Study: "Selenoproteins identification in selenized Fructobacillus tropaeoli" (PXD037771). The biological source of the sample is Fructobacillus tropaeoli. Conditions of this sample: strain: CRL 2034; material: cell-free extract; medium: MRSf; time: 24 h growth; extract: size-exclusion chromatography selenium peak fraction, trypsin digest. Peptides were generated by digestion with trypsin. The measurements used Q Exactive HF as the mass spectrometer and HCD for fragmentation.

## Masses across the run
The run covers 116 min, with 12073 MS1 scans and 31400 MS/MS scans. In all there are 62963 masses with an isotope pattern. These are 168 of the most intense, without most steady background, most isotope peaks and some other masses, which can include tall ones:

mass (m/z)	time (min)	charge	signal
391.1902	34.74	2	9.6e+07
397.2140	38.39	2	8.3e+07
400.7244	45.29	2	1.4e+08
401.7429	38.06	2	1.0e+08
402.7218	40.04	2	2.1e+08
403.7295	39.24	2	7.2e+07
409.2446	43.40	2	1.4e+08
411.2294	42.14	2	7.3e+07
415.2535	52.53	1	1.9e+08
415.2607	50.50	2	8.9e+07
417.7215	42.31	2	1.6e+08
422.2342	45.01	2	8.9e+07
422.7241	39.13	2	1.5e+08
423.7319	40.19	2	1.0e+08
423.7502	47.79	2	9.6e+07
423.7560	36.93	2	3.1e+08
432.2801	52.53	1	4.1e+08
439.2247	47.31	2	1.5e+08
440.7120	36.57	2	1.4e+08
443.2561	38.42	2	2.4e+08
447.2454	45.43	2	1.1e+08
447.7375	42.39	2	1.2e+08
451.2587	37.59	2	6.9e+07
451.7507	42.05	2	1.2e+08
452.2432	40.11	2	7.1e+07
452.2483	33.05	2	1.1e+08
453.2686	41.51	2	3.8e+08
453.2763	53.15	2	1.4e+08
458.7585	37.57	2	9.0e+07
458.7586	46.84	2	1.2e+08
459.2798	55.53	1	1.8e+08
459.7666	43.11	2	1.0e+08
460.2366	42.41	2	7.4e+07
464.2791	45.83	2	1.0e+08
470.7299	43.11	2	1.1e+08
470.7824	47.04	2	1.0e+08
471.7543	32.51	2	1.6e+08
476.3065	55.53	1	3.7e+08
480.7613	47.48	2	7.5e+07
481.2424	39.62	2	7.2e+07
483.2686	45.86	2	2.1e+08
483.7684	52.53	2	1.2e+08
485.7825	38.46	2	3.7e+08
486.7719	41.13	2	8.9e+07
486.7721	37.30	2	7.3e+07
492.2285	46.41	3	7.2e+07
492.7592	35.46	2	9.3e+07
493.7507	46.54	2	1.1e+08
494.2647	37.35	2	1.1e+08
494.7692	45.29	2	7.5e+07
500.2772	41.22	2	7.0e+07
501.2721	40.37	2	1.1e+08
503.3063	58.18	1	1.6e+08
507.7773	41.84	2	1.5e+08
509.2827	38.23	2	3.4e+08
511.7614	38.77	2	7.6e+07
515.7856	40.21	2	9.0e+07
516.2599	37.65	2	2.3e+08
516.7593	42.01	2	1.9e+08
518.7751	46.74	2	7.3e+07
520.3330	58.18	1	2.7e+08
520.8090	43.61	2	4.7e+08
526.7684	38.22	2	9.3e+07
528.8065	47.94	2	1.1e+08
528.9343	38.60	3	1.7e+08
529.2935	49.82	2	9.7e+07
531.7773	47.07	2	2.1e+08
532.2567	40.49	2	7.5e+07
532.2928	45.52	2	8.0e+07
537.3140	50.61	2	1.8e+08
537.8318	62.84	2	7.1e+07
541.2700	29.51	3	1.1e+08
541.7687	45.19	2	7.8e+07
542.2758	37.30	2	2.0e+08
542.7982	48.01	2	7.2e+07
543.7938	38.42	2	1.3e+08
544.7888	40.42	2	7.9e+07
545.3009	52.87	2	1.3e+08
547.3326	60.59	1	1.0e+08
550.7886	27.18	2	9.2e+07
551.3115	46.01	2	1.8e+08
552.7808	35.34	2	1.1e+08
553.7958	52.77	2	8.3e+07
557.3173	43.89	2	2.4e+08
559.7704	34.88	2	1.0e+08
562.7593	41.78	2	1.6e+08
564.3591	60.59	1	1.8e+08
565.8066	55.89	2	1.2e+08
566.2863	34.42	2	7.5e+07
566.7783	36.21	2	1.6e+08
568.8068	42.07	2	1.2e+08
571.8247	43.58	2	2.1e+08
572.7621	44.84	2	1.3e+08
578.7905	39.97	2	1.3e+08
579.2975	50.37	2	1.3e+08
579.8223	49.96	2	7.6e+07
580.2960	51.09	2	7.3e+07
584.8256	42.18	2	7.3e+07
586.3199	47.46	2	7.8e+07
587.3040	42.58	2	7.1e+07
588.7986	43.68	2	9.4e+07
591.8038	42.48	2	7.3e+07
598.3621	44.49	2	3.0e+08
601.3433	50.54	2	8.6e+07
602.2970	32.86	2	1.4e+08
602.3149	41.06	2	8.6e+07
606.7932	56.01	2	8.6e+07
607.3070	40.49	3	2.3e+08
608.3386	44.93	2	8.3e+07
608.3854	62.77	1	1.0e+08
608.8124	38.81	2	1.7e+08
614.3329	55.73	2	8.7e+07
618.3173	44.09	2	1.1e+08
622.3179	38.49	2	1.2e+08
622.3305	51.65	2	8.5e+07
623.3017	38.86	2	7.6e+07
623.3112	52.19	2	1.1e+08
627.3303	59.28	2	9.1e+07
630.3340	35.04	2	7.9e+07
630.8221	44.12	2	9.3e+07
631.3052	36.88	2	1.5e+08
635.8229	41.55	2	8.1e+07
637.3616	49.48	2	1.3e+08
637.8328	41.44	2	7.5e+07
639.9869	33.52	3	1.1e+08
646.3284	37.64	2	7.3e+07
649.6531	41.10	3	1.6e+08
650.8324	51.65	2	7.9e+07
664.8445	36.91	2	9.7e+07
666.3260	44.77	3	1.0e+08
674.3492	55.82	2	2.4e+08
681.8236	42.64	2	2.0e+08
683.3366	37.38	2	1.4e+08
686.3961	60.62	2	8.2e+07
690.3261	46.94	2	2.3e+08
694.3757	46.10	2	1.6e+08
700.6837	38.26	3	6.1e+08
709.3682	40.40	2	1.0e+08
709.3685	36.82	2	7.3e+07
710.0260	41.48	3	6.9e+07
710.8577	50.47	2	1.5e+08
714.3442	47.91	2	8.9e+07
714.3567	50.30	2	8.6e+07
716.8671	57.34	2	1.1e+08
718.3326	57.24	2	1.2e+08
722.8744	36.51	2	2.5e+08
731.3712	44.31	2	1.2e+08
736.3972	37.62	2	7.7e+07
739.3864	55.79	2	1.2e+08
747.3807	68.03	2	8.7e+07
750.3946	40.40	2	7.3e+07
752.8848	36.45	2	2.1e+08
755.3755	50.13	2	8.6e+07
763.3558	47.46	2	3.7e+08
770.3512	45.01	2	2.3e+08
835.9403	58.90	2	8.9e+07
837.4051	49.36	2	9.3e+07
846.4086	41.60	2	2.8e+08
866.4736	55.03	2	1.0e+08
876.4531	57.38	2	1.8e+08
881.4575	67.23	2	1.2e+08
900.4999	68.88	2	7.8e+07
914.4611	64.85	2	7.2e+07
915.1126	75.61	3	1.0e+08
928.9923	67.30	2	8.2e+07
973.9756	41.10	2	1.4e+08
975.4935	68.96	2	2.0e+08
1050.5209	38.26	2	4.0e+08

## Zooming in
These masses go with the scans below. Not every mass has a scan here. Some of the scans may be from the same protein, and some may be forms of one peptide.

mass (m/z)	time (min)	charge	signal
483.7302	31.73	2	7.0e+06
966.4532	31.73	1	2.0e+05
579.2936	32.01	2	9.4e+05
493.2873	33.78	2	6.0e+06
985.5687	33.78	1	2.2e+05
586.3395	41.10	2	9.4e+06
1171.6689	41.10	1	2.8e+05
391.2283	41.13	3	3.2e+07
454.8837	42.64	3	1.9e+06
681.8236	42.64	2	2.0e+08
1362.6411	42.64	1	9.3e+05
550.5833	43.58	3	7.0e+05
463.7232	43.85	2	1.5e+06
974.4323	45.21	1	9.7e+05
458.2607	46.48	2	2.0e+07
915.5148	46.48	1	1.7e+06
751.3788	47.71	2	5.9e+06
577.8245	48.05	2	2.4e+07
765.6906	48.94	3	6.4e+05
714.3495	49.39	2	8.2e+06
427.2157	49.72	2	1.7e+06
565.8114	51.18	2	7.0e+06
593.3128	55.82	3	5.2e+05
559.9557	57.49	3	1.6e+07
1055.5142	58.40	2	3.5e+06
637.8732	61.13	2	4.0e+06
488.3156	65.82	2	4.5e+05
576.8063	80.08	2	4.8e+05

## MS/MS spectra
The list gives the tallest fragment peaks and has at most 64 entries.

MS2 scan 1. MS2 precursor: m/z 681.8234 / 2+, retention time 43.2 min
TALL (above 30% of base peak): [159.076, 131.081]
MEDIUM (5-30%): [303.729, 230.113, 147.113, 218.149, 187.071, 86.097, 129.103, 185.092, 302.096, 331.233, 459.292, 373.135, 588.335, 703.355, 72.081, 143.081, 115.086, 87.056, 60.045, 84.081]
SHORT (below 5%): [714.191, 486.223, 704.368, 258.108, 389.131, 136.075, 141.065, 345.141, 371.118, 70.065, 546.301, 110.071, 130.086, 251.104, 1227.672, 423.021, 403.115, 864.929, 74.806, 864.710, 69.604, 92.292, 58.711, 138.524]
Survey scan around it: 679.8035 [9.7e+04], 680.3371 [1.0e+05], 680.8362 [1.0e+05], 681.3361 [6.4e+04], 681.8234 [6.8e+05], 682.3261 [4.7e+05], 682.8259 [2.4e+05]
What it could be: {"SAADDSLDEQLAK": 0.99}
Fragment matches: 159.076 b2+, 131.081 a2+, 230.113 b3+, 147.113 y1+, 218.149 y2+, 187.071 int. AD, 86.097 L/I immonium, 129.103 y1-H2O+, 302.096 int. ADD, 331.233 y3+, 459.292 y4+, 373.135 int. DEQ, 588.335 y5+, 703.355 y6+, 143.081 int. AA, 115.086 int. AA-CO, 60.045 a1+, 84.081 K-NH3 immonium, 258.108 int. EQ, 389.131 int. ADDS, 141.065 b2-H2O+, 345.141 b4+, 130.086 y1-NH3+

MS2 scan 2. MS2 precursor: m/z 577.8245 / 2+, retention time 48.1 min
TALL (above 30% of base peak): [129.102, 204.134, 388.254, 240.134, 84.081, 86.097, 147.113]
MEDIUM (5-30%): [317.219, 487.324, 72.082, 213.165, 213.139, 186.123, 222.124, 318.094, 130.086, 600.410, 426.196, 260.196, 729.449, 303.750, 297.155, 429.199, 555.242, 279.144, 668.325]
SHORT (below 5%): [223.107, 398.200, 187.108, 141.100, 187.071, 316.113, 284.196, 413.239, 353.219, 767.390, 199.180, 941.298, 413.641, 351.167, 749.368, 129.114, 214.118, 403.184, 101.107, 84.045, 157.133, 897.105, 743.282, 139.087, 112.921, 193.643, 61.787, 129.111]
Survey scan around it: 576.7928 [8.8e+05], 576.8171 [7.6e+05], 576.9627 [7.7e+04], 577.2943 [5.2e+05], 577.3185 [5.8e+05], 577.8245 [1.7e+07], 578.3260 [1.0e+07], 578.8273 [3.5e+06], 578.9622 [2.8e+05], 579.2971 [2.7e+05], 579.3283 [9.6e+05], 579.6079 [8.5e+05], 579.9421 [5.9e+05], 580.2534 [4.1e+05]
What it could be: {"[-17.0265]-QKGEELVALGK": 0.99}
Fragment matches: 129.102 y1-H2O+, 204.134 y2+, 388.254 y4+, 240.134 b2+, 84.081 K-NH3 immonium, 86.097 L/I immonium, 147.113 y1+, 317.219 y3+, 487.324 y5+, 72.082 V immonium, 186.123 y2-H2O+, 222.124 b2-H2O+, 130.086 y1-NH3+, 600.410 y6+, 426.196 b4+, 729.449 y7+, 297.155 b3+, 429.199 int. GEEL, 555.242 b5+, 279.144 b3-H2O+, 668.325 b6+, 223.107 b2-NH3+, 398.200 a4+, 187.108 y2-NH3+, 187.071 int. GE, 316.113 int. GEE, 284.196 int. LVA, 413.239 int. ELVA, 767.390 b7+, 101.107 K immonium, 84.045 a1+

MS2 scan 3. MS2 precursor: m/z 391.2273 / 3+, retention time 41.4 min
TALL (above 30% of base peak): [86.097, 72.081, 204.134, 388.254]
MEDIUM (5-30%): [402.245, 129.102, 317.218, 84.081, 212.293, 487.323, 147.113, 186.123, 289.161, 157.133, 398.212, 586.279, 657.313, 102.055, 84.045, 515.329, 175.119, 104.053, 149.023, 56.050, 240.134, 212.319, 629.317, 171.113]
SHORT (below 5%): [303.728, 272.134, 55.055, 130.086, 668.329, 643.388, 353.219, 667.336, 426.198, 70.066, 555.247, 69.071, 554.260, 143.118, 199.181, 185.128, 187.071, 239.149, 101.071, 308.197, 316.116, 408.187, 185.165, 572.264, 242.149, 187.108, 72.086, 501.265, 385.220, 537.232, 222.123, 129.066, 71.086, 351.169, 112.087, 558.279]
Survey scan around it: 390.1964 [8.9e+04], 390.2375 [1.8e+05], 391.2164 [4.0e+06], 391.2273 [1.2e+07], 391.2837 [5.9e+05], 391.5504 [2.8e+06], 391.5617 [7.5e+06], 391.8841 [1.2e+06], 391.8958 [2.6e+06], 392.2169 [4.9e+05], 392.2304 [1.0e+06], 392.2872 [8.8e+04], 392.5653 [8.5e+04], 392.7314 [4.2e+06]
Relative to scan 2, the neutral mass is about 17.03 Da heavier. Recurring here: scan 2's y1+, y2+, y3+, y4+ and y5+. Moved by the same mass: scan 2's b5+ to 572.264.
What it could be: {"QKGEELVALGK": 0.99}
Fragment matches: 86.097 L/I immonium, 72.081 V immonium, 204.134 y2+, 388.254 y4+, 129.102 y1-H2O+, 317.218 y3+, 84.081 K-NH3 immonium, 487.323 y5+, 147.113 y1+, 186.123 y2-H2O+, 157.133 int. AL-CO, 102.055 E immonium, 84.045 E-H2O immonium, 240.134 b2-NH3+, 171.113 int. VA, 130.086 y1-NH3+, 668.329 b6-NH3+, 667.336 b6-H2O+, 426.198 b4-NH3+, 554.260 b5-H2O+, 143.118 int. VA-CO, 185.128 int. AL, 187.071 int. GE, 239.149 b2-H2O+, 101.071 a1+, 316.116 int. GEE, 572.264 b5+, 242.149 int. ALG, 187.108 y2-NH3+, 385.220 precursor-H2O+++
Probable second peptide in the scan: RPGSMGAIINR, 3+, precursor 391.22. Ions: 175.119 y1+, 289.161 y2+, 398.212 b4+, 402.245 y3+, 515.329 y4+, 586.279 b6+, 643.388 y6+, 657.313 b7+

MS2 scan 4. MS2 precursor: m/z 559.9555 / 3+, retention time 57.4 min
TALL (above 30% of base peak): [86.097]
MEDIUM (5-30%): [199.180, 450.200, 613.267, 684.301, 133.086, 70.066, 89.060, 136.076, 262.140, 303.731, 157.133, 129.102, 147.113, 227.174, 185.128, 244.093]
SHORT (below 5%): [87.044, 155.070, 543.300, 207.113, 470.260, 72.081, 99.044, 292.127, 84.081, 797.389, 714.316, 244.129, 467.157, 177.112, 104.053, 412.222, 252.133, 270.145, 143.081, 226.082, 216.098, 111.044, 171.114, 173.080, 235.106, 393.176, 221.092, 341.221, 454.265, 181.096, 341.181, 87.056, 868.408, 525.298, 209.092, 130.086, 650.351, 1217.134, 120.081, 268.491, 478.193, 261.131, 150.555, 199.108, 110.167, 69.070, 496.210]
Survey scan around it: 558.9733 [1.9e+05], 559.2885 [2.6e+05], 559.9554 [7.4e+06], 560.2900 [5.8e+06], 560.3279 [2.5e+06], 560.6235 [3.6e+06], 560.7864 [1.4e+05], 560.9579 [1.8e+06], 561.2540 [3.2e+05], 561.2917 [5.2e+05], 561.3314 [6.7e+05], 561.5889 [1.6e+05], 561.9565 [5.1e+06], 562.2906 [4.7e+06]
What it could be: {"ILNEEEFDEVTVIK": 0.25, "something unlisted": 0.75}
Fragment matches: 86.097 L/I immonium, 199.180 a2+, 129.102 y1-H2O+, 147.113 y1+, 227.174 b2+, 470.260 b4+, 72.081 V immonium, 84.081 K-NH3 immonium, 341.221 b3+, 87.056 N immonium, 130.086 y1-NH3+, 120.081 F immonium

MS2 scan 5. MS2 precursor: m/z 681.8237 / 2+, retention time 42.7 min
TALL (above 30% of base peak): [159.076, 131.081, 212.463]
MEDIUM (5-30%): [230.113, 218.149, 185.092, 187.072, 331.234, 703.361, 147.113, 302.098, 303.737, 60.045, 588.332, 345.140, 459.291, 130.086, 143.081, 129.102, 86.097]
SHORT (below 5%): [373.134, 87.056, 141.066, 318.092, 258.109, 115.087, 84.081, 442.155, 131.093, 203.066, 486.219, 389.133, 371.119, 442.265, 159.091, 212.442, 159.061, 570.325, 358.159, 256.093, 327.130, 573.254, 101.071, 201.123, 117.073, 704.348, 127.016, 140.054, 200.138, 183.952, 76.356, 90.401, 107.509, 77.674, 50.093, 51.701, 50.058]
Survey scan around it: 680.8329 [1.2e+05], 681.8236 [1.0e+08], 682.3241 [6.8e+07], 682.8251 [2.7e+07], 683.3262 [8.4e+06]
Same precursor as scan 1 and at about the same time. Shared peaks include that scan's b3+, b4+, y1+, y2+, y3+, y4+, y5+ and y6+.
What it could be: {"SAADDSLDEQLAK": 0.99}
Fragment matches: 159.076 b2+, 131.081 a2+, 230.113 b3+, 218.149 y2+, 187.072 int. AD, 331.234 y3+, 703.361 y6+, 147.113 y1+, 302.098 int. ADD, 60.045 a1+, 588.332 y5+, 345.140 b4+, 459.291 y4+, 130.086 y1-NH3+, 143.081 int. AA, 129.102 y1-H2O+, 86.097 L/I immonium, 373.134 int. DEQ, 141.066 b2-H2O+, 318.092 int. DDS, 258.109 int. EQ, 115.087 int. AA-CO, 84.081 K-NH3 immonium, 442.155 b5-H2O+, 203.066 int. DS, 486.219 int. LDEQ, 389.133 int. ADDS, 442.265 y4-NH3+, 570.325 y5-H2O+, 358.159 int. LDE, 327.130 b4-H2O+, 101.071 Q immonium, 201.123 y2-NH3+, 200.138 y2-H2O+

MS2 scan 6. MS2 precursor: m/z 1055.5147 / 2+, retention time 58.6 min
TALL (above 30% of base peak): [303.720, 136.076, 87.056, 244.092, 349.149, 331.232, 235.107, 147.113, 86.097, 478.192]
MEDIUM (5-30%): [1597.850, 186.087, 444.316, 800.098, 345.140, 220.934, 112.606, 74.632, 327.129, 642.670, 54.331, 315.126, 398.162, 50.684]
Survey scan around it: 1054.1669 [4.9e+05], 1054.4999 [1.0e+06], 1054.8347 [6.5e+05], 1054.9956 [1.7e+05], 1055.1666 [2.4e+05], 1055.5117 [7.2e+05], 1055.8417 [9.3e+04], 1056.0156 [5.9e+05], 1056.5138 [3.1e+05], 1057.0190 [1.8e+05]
What it could be: {"YANETINDEDATETVLALK": 0.90}
Fragment matches: 136.076 Y immonium, 87.056 N immonium, 349.149 b3+, 331.232 y3+, 235.107 b2+, 147.113 y1+, 86.097 L/I immonium, 478.192 b4+, 444.316 y4+, 345.140 int. NET, 327.129 int. NET-H2O

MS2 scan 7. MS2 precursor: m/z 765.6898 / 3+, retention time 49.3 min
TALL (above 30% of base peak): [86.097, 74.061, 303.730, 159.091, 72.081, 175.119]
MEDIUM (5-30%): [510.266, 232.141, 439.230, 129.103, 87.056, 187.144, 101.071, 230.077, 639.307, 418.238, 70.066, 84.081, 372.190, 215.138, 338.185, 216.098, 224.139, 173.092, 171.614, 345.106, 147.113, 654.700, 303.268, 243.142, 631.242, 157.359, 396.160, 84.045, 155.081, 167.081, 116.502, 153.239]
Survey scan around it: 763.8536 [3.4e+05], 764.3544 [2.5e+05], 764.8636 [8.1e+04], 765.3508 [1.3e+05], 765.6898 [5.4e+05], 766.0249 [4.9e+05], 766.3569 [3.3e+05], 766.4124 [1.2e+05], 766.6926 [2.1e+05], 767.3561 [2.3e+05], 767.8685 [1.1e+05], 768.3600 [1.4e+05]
What it could be: {"QLHMETDATTATLNEEATYR": 0.90}
Fragment matches: 86.097 L/I immonium, 74.061 T immonium, 175.119 y1+, 510.266 y4+, 439.230 y3+, 87.056 N immonium, 101.071 a1+, 639.307 y5+, 338.185 y2+, 224.139 b2-H2O+, 84.045 E-H2O immonium

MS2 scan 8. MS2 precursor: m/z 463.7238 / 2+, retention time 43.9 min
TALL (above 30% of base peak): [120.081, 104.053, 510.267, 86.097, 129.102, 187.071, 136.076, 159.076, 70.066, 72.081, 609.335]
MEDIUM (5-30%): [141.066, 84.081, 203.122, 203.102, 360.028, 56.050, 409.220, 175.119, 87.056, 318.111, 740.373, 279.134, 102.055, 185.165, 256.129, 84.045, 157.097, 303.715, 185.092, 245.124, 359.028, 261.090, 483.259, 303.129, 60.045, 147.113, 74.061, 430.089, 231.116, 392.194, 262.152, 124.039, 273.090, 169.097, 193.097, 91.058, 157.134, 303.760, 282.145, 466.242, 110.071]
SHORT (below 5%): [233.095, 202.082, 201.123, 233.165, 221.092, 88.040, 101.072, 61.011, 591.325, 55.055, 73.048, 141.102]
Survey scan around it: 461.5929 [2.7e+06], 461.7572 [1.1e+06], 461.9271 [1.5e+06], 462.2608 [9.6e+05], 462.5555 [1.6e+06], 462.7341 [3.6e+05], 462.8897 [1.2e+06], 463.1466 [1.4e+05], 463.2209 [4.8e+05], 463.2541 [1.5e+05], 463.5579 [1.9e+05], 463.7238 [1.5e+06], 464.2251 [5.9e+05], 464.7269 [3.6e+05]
What it could be: {"GEMVTFSR": 0.99}
Fragment matches: 120.081 F immonium, 104.053 M immonium, 510.267 y4+, 187.071 b2+, 159.076 a2+, 72.081 V immonium, 609.335 y5+, 203.122 int. MV-CO, 409.220 y3+, 175.119 y1+, 318.111 b3+, 740.373 y6+, 102.055 E immonium, 84.045 E-H2O immonium, 245.124 y2-NH3+, 261.090 int. EM, 60.045 S immonium, 74.061 T immonium, 231.116 int. MV, 392.194 y3-NH3+, 262.152 y2+, 233.095 int. EM-CO, 201.123 int. VT, 591.325 y5-H2O+

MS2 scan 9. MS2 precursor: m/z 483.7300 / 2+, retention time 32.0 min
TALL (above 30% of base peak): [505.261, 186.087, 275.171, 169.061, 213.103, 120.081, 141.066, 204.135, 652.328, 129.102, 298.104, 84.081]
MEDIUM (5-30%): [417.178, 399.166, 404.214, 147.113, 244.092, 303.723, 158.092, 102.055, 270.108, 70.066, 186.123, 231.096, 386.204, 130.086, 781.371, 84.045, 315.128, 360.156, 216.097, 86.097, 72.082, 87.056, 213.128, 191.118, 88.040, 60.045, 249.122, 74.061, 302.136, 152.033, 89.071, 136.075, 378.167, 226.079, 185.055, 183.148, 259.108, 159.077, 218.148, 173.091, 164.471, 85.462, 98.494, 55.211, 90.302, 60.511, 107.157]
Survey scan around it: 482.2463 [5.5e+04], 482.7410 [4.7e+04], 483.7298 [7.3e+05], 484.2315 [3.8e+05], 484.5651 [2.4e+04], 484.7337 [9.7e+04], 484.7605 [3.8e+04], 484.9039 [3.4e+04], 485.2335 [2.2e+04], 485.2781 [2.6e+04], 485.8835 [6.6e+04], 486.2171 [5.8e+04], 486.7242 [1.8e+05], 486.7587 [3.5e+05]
What it could be: {"ANEFTEAGK": 0.99}
Fragment matches: 505.261 y5+, 186.087 b2+, 275.171 y3+, 169.061 b2-NH3+, 120.081 F immonium, 204.135 y2+, 652.328 y6+, 129.102 y1-H2O+, 298.104 b3-NH3+, 84.081 K-NH3 immonium, 404.214 y4+, 147.113 y1+, 244.092 int. NE, 158.092 a2+, 102.055 E immonium, 186.123 y2-H2O+, 231.096 int. TE, 386.204 y4-H2O+, 130.086 y1-NH3+, 781.371 y7+, 84.045 E-H2O immonium, 315.128 b3+, 360.156 int. EFT-H2O, 216.097 int. NE-CO, 87.056 N immonium, 249.122 int. FT, 74.061 T immonium, 302.136 int. TEA, 378.167 int. EFT

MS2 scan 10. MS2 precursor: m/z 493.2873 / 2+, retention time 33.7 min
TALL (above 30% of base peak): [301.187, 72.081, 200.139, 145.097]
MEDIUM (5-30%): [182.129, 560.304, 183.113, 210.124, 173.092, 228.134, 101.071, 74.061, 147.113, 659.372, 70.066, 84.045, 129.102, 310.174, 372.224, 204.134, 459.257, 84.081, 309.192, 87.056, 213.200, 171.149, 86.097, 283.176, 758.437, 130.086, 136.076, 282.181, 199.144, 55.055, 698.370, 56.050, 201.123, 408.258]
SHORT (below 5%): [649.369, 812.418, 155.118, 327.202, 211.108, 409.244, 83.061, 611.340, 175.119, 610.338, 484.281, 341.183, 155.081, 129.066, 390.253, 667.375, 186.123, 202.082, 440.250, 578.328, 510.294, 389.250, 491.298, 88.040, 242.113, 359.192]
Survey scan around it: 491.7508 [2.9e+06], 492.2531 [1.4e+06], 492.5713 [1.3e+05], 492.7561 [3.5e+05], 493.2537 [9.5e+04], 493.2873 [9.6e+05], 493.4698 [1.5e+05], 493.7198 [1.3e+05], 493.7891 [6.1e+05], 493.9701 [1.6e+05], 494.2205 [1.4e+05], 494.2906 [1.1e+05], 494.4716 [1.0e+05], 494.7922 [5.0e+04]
What it could be: {"QVVVTSAPGK": 0.99}
Fragment matches: 301.187 y3+, 72.081 V immonium, 200.139 a2+, 560.304 y6+, 183.113 int. VT-H2O, 210.124 b2-H2O+, 228.134 b2+, 101.071 a1+, 74.061 T immonium, 147.113 y1+, 659.372 y7+, 70.066 P immonium, 84.045 Q-NH3 immonium, 129.102 y1-H2O+, 310.174 b3-NH3+, 372.224 y4+, 204.134 y2+, 459.257 y5+, 84.081 K-NH3 immonium, 309.192 b3-H2O+, 171.149 int. VV-CO, 283.176 y3-H2O+, 758.437 y8+, 130.086 y1-NH3+, 199.144 int. VV, 201.123 int. VT, 408.258 b4-H2O+, 327.202 b3+, 211.108 b2-NH3+, 409.244 b4-NH3+, 484.281 precursor-H2O++, 155.081 int. PG, 667.375 b7-H2O+, 186.123 y2-H2O+, 510.294 b5-NH3+, 359.192 int. VTSA

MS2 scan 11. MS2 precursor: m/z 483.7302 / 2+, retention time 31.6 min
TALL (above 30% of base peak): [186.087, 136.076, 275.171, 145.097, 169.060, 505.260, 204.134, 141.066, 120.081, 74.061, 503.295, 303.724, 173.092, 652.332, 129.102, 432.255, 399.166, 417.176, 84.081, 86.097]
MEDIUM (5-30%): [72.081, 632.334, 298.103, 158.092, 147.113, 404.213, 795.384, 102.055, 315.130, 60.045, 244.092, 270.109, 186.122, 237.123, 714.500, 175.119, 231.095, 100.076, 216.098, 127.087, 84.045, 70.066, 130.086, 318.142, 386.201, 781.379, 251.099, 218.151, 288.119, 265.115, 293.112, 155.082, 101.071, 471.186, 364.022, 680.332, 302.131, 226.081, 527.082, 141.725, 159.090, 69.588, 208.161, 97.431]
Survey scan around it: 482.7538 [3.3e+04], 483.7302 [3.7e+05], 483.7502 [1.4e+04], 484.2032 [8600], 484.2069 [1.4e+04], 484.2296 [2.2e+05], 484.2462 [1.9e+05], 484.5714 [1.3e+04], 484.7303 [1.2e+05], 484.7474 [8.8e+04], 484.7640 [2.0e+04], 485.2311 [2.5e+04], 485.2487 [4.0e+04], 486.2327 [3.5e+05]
The same precursor as scan 9 and at about the same time. The peaks in common include scan 9's b3+, y1+, y2+, y3+, y4+, y5+, y6+ and y7+.
What it could be: {"ANEFTEAGK": 0.99}
Fragment matches: 186.087 b2+, 275.171 y3+, 169.060 b2-NH3+, 505.260 y5+, 204.134 y2+, 120.081 F immonium, 74.061 T immonium, 652.332 y6+, 129.102 y1-H2O+, 84.081 K-NH3 immonium, 298.103 b3-NH3+, 158.092 a2+, 147.113 y1+, 404.213 y4+, 102.055 E immonium, 315.130 b3+, 186.122 y2-H2O+, 84.045 E-H2O immonium, 130.086 y1-NH3+, 386.201 y4-H2O+, 781.379 y7+

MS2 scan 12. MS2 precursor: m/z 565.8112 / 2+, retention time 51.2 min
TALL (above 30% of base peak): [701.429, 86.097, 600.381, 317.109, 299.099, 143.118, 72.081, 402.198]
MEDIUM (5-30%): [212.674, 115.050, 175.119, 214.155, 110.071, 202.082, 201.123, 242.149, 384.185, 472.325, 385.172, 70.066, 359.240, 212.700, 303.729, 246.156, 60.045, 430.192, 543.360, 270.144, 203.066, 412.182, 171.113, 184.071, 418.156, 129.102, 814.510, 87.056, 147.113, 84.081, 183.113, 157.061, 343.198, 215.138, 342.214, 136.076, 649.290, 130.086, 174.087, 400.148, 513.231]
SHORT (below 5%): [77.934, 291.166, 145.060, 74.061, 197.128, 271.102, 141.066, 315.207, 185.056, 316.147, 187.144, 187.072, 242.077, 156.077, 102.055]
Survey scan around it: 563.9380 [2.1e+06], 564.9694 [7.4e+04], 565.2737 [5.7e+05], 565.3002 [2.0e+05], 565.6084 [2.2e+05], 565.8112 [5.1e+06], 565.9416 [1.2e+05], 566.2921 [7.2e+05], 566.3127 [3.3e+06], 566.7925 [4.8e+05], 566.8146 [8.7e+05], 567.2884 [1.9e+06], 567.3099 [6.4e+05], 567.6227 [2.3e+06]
What it could be: {"GGSDITGAILAR": 0.99}
Fragment matches: 701.429 y7+, 86.097 L/I immonium, 600.381 y6+, 317.109 b4+, 299.099 b4-H2O+, 402.198 a5+, 115.050 b2+, 175.119 y1+, 202.082 b3+, 242.149 int. GAI, 472.325 y4+, 359.240 y3+, 246.156 y2+, 60.045 S immonium, 430.192 b5+, 543.360 y5+, 203.066 int. SD, 412.182 b5-H2O+, 184.071 b3-H2O+, 814.510 y8+, 87.056 a2+, 343.198 int. ITGA, 215.138 int. IT, 342.214 y3-NH3+, 174.087 a3+, 513.231 b6-H2O+, 145.060 int. GS, 74.061 T immonium, 197.128 int. IT-H2O, 185.056 int. SD-H2O, 187.144 int. IT-CO

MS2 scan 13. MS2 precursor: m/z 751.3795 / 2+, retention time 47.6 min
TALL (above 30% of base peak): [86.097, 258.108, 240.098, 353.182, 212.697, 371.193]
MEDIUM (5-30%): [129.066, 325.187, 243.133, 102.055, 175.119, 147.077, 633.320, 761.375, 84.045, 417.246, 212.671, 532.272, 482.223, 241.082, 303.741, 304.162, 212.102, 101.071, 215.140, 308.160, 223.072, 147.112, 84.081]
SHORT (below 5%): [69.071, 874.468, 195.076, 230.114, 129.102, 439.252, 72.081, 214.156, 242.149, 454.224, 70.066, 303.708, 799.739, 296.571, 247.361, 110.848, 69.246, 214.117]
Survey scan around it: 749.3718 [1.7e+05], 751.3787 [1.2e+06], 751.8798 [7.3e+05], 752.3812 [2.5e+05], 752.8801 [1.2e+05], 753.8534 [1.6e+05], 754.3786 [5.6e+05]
What it could be: {"EQIEQIQTDIER": 0.99}
Fragment matches: 86.097 L/I immonium, 258.108 b2+, 240.098 b2-H2O+, 353.182 b3-H2O+, 371.193 b3+, 243.133 int. IE, 102.055 a1+, 175.119 y1+, 633.320 y5+, 761.375 y6+, 84.045 E-H2O immonium, 417.246 y3+, 532.272 y4+, 482.223 b4-H2O+, 241.082 b2-NH3+, 304.162 y2+, 101.071 Q immonium, 215.140 int. IE-CO, 874.468 y7+, 230.114 a2+, 214.156 int. QI-CO, 242.149 int. QI

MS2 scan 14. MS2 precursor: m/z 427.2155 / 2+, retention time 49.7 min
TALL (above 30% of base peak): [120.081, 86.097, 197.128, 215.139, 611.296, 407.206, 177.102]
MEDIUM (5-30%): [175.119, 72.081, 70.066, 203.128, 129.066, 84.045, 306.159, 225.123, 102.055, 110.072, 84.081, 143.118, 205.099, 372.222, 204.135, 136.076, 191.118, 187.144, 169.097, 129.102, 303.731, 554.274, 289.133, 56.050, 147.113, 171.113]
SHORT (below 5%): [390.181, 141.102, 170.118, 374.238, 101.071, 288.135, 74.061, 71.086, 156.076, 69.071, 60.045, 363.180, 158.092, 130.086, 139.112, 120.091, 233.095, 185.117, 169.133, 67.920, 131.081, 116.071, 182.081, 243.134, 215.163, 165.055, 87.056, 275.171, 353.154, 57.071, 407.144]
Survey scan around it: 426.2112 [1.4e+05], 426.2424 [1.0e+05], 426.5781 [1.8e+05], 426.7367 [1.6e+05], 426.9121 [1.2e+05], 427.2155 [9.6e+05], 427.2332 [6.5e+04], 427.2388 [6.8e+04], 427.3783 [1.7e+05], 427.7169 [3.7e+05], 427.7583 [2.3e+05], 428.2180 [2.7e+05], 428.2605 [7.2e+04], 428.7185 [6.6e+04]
What it could be: {"EIGFTMR": 0.99}
Fragment matches: 120.081 F immonium, 86.097 L/I immonium, 215.139 a2+, 611.296 y5+, 407.206 y3+, 175.119 y1+, 84.045 E-H2O immonium, 306.159 y2+, 225.123 b2-H2O+, 102.055 a1+, 143.118 int. IG-CO, 205.099 int. TM-CO, 554.274 y4+, 289.133 y2-NH3+, 171.113 int. IG, 390.181 y3-NH3+, 74.061 T immonium, 158.092 y1-NH3+, 233.095 int. TM, 243.134 b2+

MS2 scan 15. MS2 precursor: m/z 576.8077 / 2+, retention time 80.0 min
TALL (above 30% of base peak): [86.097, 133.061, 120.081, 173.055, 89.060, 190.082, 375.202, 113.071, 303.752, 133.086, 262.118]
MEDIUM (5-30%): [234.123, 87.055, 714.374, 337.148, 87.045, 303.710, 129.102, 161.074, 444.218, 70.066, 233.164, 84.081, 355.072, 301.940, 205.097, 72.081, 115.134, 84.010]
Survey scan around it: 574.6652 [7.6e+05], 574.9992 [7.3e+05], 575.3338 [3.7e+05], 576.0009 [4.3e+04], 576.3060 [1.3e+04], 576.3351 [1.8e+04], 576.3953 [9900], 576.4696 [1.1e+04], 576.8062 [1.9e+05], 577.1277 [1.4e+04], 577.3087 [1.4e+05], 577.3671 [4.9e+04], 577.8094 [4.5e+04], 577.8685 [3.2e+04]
What it could be: {"NFLLGASLFGN": 0.99}
Fragment matches: 86.097 L/I immonium, 133.061 y1+, 120.081 F immonium, 173.055 y2-NH3+, 190.082 y2+, 375.202 b3+, 262.118 b2+, 234.123 a2+, 87.055 a1+, 337.148 y3+, 205.097 int. FG

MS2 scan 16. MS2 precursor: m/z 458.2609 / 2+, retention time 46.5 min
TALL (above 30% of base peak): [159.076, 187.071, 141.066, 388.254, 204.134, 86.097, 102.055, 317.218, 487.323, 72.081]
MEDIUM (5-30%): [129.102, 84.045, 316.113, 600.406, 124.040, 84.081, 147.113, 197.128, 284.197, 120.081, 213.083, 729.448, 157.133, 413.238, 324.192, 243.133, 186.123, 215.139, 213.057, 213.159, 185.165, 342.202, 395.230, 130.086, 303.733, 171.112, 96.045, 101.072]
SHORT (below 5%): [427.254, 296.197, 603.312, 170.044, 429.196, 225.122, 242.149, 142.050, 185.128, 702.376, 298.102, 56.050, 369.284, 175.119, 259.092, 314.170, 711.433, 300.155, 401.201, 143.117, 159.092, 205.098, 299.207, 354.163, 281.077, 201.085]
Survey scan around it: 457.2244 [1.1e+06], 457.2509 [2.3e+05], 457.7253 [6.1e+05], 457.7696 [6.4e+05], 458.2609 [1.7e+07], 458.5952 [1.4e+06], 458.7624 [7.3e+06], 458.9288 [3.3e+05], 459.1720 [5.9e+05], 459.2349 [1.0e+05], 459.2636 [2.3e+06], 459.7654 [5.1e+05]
Against scan 3, the neutral mass is about 256.15 Da lighter. The peaks in common include scan 3's y1+, y2+, y3+, y4+ and y5+. Shifted by that mass: that scan's b5+ to 316.113 (b3+ here).
What it could be: {"GEELVALGK": 0.99}
Fragment matches: 159.076 a2+, 187.071 b2+, 388.254 y4+, 204.134 y2+, 86.097 L/I immonium, 102.055 E immonium, 317.218 y3+, 487.323 y5+, 72.081 V immonium, 129.102 y1-H2O+, 84.045 E-H2O immonium, 316.113 b3+, 600.406 y6+, 84.081 K-NH3 immonium, 147.113 y1+, 284.197 int. LVA, 729.448 y7+, 157.133 int. AL-CO, 413.238 int. ELVA, 324.192 int. ELV-H2O, 243.133 int. EL, 186.123 y2-H2O+, 215.139 int. EL-CO, 213.159 int. LV, 185.165 int. LV-CO, 342.202 int. ELV, 130.086 y1-NH3+, 171.112 int. VA, 429.196 b4+, 225.122 int. EL-H2O, 242.149 int. ALG, 185.128 int. AL, 298.102 b3-H2O+, 259.092 int. EE, 711.433 y7-H2O+, 401.201 a4+, 143.117 int. VA-CO, 299.207 y3-H2O+

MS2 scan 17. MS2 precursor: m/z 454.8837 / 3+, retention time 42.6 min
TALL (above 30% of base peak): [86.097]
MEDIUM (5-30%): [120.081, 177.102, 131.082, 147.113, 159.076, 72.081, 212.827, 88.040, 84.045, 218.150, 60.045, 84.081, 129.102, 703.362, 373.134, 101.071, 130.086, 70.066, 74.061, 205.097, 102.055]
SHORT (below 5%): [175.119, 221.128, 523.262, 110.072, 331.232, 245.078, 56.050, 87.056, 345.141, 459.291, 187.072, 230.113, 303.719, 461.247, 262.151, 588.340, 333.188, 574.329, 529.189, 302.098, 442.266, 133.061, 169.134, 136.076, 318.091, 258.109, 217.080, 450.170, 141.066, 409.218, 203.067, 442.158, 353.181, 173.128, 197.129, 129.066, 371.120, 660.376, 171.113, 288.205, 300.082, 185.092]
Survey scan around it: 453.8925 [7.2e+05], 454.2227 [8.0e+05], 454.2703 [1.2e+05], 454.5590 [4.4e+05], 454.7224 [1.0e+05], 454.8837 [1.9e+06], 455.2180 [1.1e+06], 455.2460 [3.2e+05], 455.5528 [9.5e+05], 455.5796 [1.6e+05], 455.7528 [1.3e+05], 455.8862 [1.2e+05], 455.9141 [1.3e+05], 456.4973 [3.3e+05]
Same neutral mass as scan 1, in a different charge state. Shared peaks include scan 1's b3+, b4+, y1+, y2+, y3+, y4+, y5+ and y6+.
What it could be: {"SAADDSLDEQLAK": 0.99}
Fragment matches: 86.097 L/I immonium, 131.082 a2+, 147.113 y1+, 159.076 b2+, 88.040 D immonium, 84.045 E-H2O immonium, 218.150 y2+, 60.045 a1+, 84.081 K-NH3 immonium, 129.102 y1-H2O+, 703.362 y6+, 373.134 int. DEQ, 101.071 Q immonium, 130.086 y1-NH3+, 74.061 y1++, 102.055 E immonium, 331.232 y3+, 245.078 int. DE, 345.141 b4+, 459.291 y4+, 187.072 int. AD, 230.113 b3+, 588.340 y5+, 529.189 b6-H2O+, 302.098 int. ADD, 442.266 y4-NH3+, 318.091 int. DDS, 258.109 int. EQ, 217.080 int. DE-CO, 141.066 b2-H2O+, 203.067 int. DS, 442.158 b5-H2O+, 300.082 int. DDS-H2O

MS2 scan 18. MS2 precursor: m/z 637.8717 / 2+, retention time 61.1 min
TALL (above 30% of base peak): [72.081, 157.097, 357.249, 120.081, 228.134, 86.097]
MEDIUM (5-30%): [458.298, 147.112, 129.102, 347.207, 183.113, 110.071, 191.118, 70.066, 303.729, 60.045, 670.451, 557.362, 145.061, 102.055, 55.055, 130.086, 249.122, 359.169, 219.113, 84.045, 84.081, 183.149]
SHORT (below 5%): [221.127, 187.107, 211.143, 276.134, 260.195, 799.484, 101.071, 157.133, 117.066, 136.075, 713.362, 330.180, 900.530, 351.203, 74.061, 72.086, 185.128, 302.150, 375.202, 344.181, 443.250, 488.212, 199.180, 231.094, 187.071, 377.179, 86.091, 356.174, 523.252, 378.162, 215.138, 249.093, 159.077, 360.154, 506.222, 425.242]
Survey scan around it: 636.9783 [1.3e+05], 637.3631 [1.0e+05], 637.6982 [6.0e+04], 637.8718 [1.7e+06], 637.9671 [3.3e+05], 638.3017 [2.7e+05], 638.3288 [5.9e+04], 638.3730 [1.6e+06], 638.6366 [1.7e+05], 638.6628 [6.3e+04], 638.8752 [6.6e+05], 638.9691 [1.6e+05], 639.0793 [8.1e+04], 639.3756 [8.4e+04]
What it could be: {"VGAFTEIVTPLK": 0.99}
Fragment matches: 72.081 V immonium, 157.097 b2+, 357.249 y3+, 120.081 F immonium, 228.134 b3+, 86.097 L/I immonium, 458.298 y4+, 147.112 y1+, 129.102 a2+, 347.207 a4+, 191.118 int. AF-CO, 70.066 P immonium, 670.451 y6+, 557.362 y5+, 102.055 E immonium, 130.086 y1-NH3+, 249.122 int. FT, 219.113 int. AF, 84.045 E-H2O immonium, 84.081 K-NH3 immonium, 183.149 int. PL-CO, 221.127 int. FT-CO, 211.143 int. PL, 276.134 int. GAF, 260.195 y2+, 799.484 y7+, 900.530 y8+, 74.061 T immonium, 375.202 b4+, 344.181 int. TEI, 443.250 int. TEIV, 377.179 int. GAFT

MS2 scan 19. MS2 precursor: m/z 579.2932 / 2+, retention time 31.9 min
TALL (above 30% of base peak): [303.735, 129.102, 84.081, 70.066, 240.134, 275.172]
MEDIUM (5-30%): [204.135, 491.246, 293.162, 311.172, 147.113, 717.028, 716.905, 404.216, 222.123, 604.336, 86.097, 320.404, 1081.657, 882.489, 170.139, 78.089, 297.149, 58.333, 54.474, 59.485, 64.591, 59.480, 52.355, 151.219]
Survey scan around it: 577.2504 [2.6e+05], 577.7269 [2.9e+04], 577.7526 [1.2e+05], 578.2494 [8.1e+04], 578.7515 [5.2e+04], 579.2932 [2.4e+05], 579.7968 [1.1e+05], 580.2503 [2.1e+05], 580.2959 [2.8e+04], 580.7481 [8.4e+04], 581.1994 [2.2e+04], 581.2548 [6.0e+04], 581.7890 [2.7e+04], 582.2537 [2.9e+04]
What it could be: {"[-17.0265]-QKANELSEAGK": 0.99}
Fragment matches: 129.102 y1-H2O+, 84.081 K-NH3 immonium, 240.134 b2+, 275.172 y3+, 204.135 y2+, 491.246 y5+, 293.162 b3-H2O+, 311.172 b3+, 147.113 y1+, 404.216 y4+, 222.123 b2-H2O+, 604.336 y6+, 86.097 L/I immonium

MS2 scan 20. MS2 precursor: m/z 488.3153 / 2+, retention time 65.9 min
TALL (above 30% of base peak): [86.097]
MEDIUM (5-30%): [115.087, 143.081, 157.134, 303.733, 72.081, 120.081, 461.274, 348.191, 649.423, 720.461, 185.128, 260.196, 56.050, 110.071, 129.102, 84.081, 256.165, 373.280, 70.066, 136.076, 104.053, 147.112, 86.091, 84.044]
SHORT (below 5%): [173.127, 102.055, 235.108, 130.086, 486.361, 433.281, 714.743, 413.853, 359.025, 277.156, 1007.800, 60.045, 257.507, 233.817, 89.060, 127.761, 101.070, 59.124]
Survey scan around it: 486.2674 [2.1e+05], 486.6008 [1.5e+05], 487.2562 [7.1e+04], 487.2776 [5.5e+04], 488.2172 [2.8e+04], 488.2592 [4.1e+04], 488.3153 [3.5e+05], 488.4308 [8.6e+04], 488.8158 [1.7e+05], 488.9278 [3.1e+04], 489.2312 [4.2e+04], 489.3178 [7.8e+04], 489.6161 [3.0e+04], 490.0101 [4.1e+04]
What it could be: {"AALAYLLLK": 0.99}
Fragment matches: 86.097 L/I immonium, 115.087 a2+, 143.081 b2+, 157.134 int. AL-CO, 461.274 int. LAYL, 348.191 int. LAY, 649.423 y5+, 720.461 y6+, 185.128 int. AL, 260.196 y2+, 129.102 y1-H2O+, 84.081 K-NH3 immonium, 256.165 b3+, 373.280 y3+, 136.076 Y immonium, 147.112 y1+, 235.108 int. AY, 130.086 y1-NH3+, 486.361 y4+, 277.156 int. YL

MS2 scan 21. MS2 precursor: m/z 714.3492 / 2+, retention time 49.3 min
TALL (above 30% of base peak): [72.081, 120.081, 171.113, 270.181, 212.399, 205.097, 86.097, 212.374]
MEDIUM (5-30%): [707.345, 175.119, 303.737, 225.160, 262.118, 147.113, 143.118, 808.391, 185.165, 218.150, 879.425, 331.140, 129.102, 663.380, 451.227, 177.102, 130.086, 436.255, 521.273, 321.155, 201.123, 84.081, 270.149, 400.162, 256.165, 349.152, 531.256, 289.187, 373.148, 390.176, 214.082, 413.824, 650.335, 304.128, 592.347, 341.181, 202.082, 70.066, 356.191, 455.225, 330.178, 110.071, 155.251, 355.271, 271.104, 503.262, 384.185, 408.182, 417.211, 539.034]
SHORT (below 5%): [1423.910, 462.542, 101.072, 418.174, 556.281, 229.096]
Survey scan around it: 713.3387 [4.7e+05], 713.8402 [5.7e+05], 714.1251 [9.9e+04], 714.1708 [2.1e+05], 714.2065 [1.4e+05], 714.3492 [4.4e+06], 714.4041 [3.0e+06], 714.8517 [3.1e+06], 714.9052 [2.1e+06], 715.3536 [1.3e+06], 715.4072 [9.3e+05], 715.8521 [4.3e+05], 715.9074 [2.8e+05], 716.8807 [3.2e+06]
What it could be: {"FGGSSLATGAQFER": 0.99}
Fragment matches: 120.081 F immonium, 205.097 b2+, 86.097 L/I immonium, 707.345 y6+, 175.119 y1+, 262.118 b3+, 808.391 y7+, 879.425 y8+, 331.140 b4-H2O+, 451.227 y3+, 177.102 a2+, 321.155 a4+, 349.152 b4+, 531.256 b6-H2O+, 650.335 y5+, 202.082 int. GGS, 101.072 Q immonium, 418.174 b5-H2O+
Probable second peptide in the scan: VAVIGSTHAGVFAAK, 2+, precursor 714.40. Ions: 147.113 y1+, 171.113 b2+, 218.150 y2+, 270.181 b3+, 289.187 y3+, 436.255 y4+, 592.347 y6+, 663.380 y7+

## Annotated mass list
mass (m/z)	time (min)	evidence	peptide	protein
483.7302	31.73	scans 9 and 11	ANEFTEAGK	Late embryogenesis abundant protein (A0A3F3GWU1)
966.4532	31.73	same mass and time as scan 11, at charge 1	ANEFTEAGK	Late embryogenesis abundant protein (A0A3F3GWU1)
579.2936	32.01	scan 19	[-17.0265]-QKANELSEAGK	Late embryogenesis abundant protein (A0A3F3GWU1)
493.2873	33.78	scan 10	QVVVTSAPGK	Aspartokinase (A0A3F3HD24)
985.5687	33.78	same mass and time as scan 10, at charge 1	QVVVTSAPGK	Aspartokinase (A0A3F3HD24)
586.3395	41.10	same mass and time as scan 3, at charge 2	QKGEELVALGK	Late embryogenesis abundant protein (A0A3F3GWU1)
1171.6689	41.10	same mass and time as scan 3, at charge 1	QKGEELVALGK	Late embryogenesis abundant protein (A0A3F3GWU1)
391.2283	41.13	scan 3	QKGEELVALGK	Late embryogenesis abundant protein (A0A3F3GWU1)
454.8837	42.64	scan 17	SAADDSLDEQLAK	Late embryogenesis abundant protein (A0A3F3GWU1)
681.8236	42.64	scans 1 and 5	SAADDSLDEQLAK	Late embryogenesis abundant protein (A0A3F3GWU1)
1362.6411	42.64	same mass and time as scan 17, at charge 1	SAADDSLDEQLAK	Late embryogenesis abundant protein (A0A3F3GWU1)
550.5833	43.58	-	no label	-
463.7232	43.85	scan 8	GEMVTFSR	Aspartokinase (A0A3F3HD24)
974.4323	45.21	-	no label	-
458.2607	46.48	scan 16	GEELVALGK	Late embryogenesis abundant protein (A0A3F3GWU1)
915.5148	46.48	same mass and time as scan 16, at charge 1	GEELVALGK	Late embryogenesis abundant protein (A0A3F3GWU1)
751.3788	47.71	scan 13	EQIEQIQTDIER	Aspartokinase (A0A3F3HD24)
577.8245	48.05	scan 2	[-17.0265]-QKGEELVALGK	Late embryogenesis abundant protein (A0A3F3GWU1)
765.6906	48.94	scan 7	QLHMETDATTATLNEEATYR	Aspartokinase (A0A3F3HD24)
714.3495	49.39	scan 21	FGGSSLATGAQFER	Aspartokinase (A0A3F3HD24)
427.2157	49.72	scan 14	EIGFTMR	Aspartokinase (A0A3F3HD24)
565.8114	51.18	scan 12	GGSDITGAILAR	Aspartokinase (A0A3F3HD24)
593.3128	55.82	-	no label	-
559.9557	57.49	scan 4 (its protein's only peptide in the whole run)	ILNEEEFDEVTVIK (only a guess)	Uncharacterized protein (A0A3F3HHL4), if the peptide is right (rests on one peptide)
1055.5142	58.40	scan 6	YANETINDEDATETVLALK	Aspartokinase (A0A3F3HD24)
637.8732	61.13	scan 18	VGAFTEIVTPLK	Aspartokinase (A0A3F3HD24)
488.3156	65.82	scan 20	AALAYLLLK	Late embryogenesis abundant protein (A0A3F3GWU1)
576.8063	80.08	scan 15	NFLLGASLFGN	Late embryogenesis abundant protein (A0A3F3GWU1)

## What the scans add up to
- Scans 1, 2, 3, 5, 9, 11, 15, 16, 17, 19 and 20: 7 peptides of Late embryogenesis abundant protein (FTRO_0012200, A0A3F3GWU1). These scans cover residues 3-22, 34-53, 65-75 and 83-95 of its 106 residues.
- Scans 6, 7, 8, 10, 12, 13, 14, 18 and 21: 9 peptides of Aspartokinase (FTRO_0021060, A0A3F3HD24). These scans cover residues 6-19, 31-40, 55-73, 145-164, 189-208, 321-327, 361-372 and 399-410 of its 449 residues.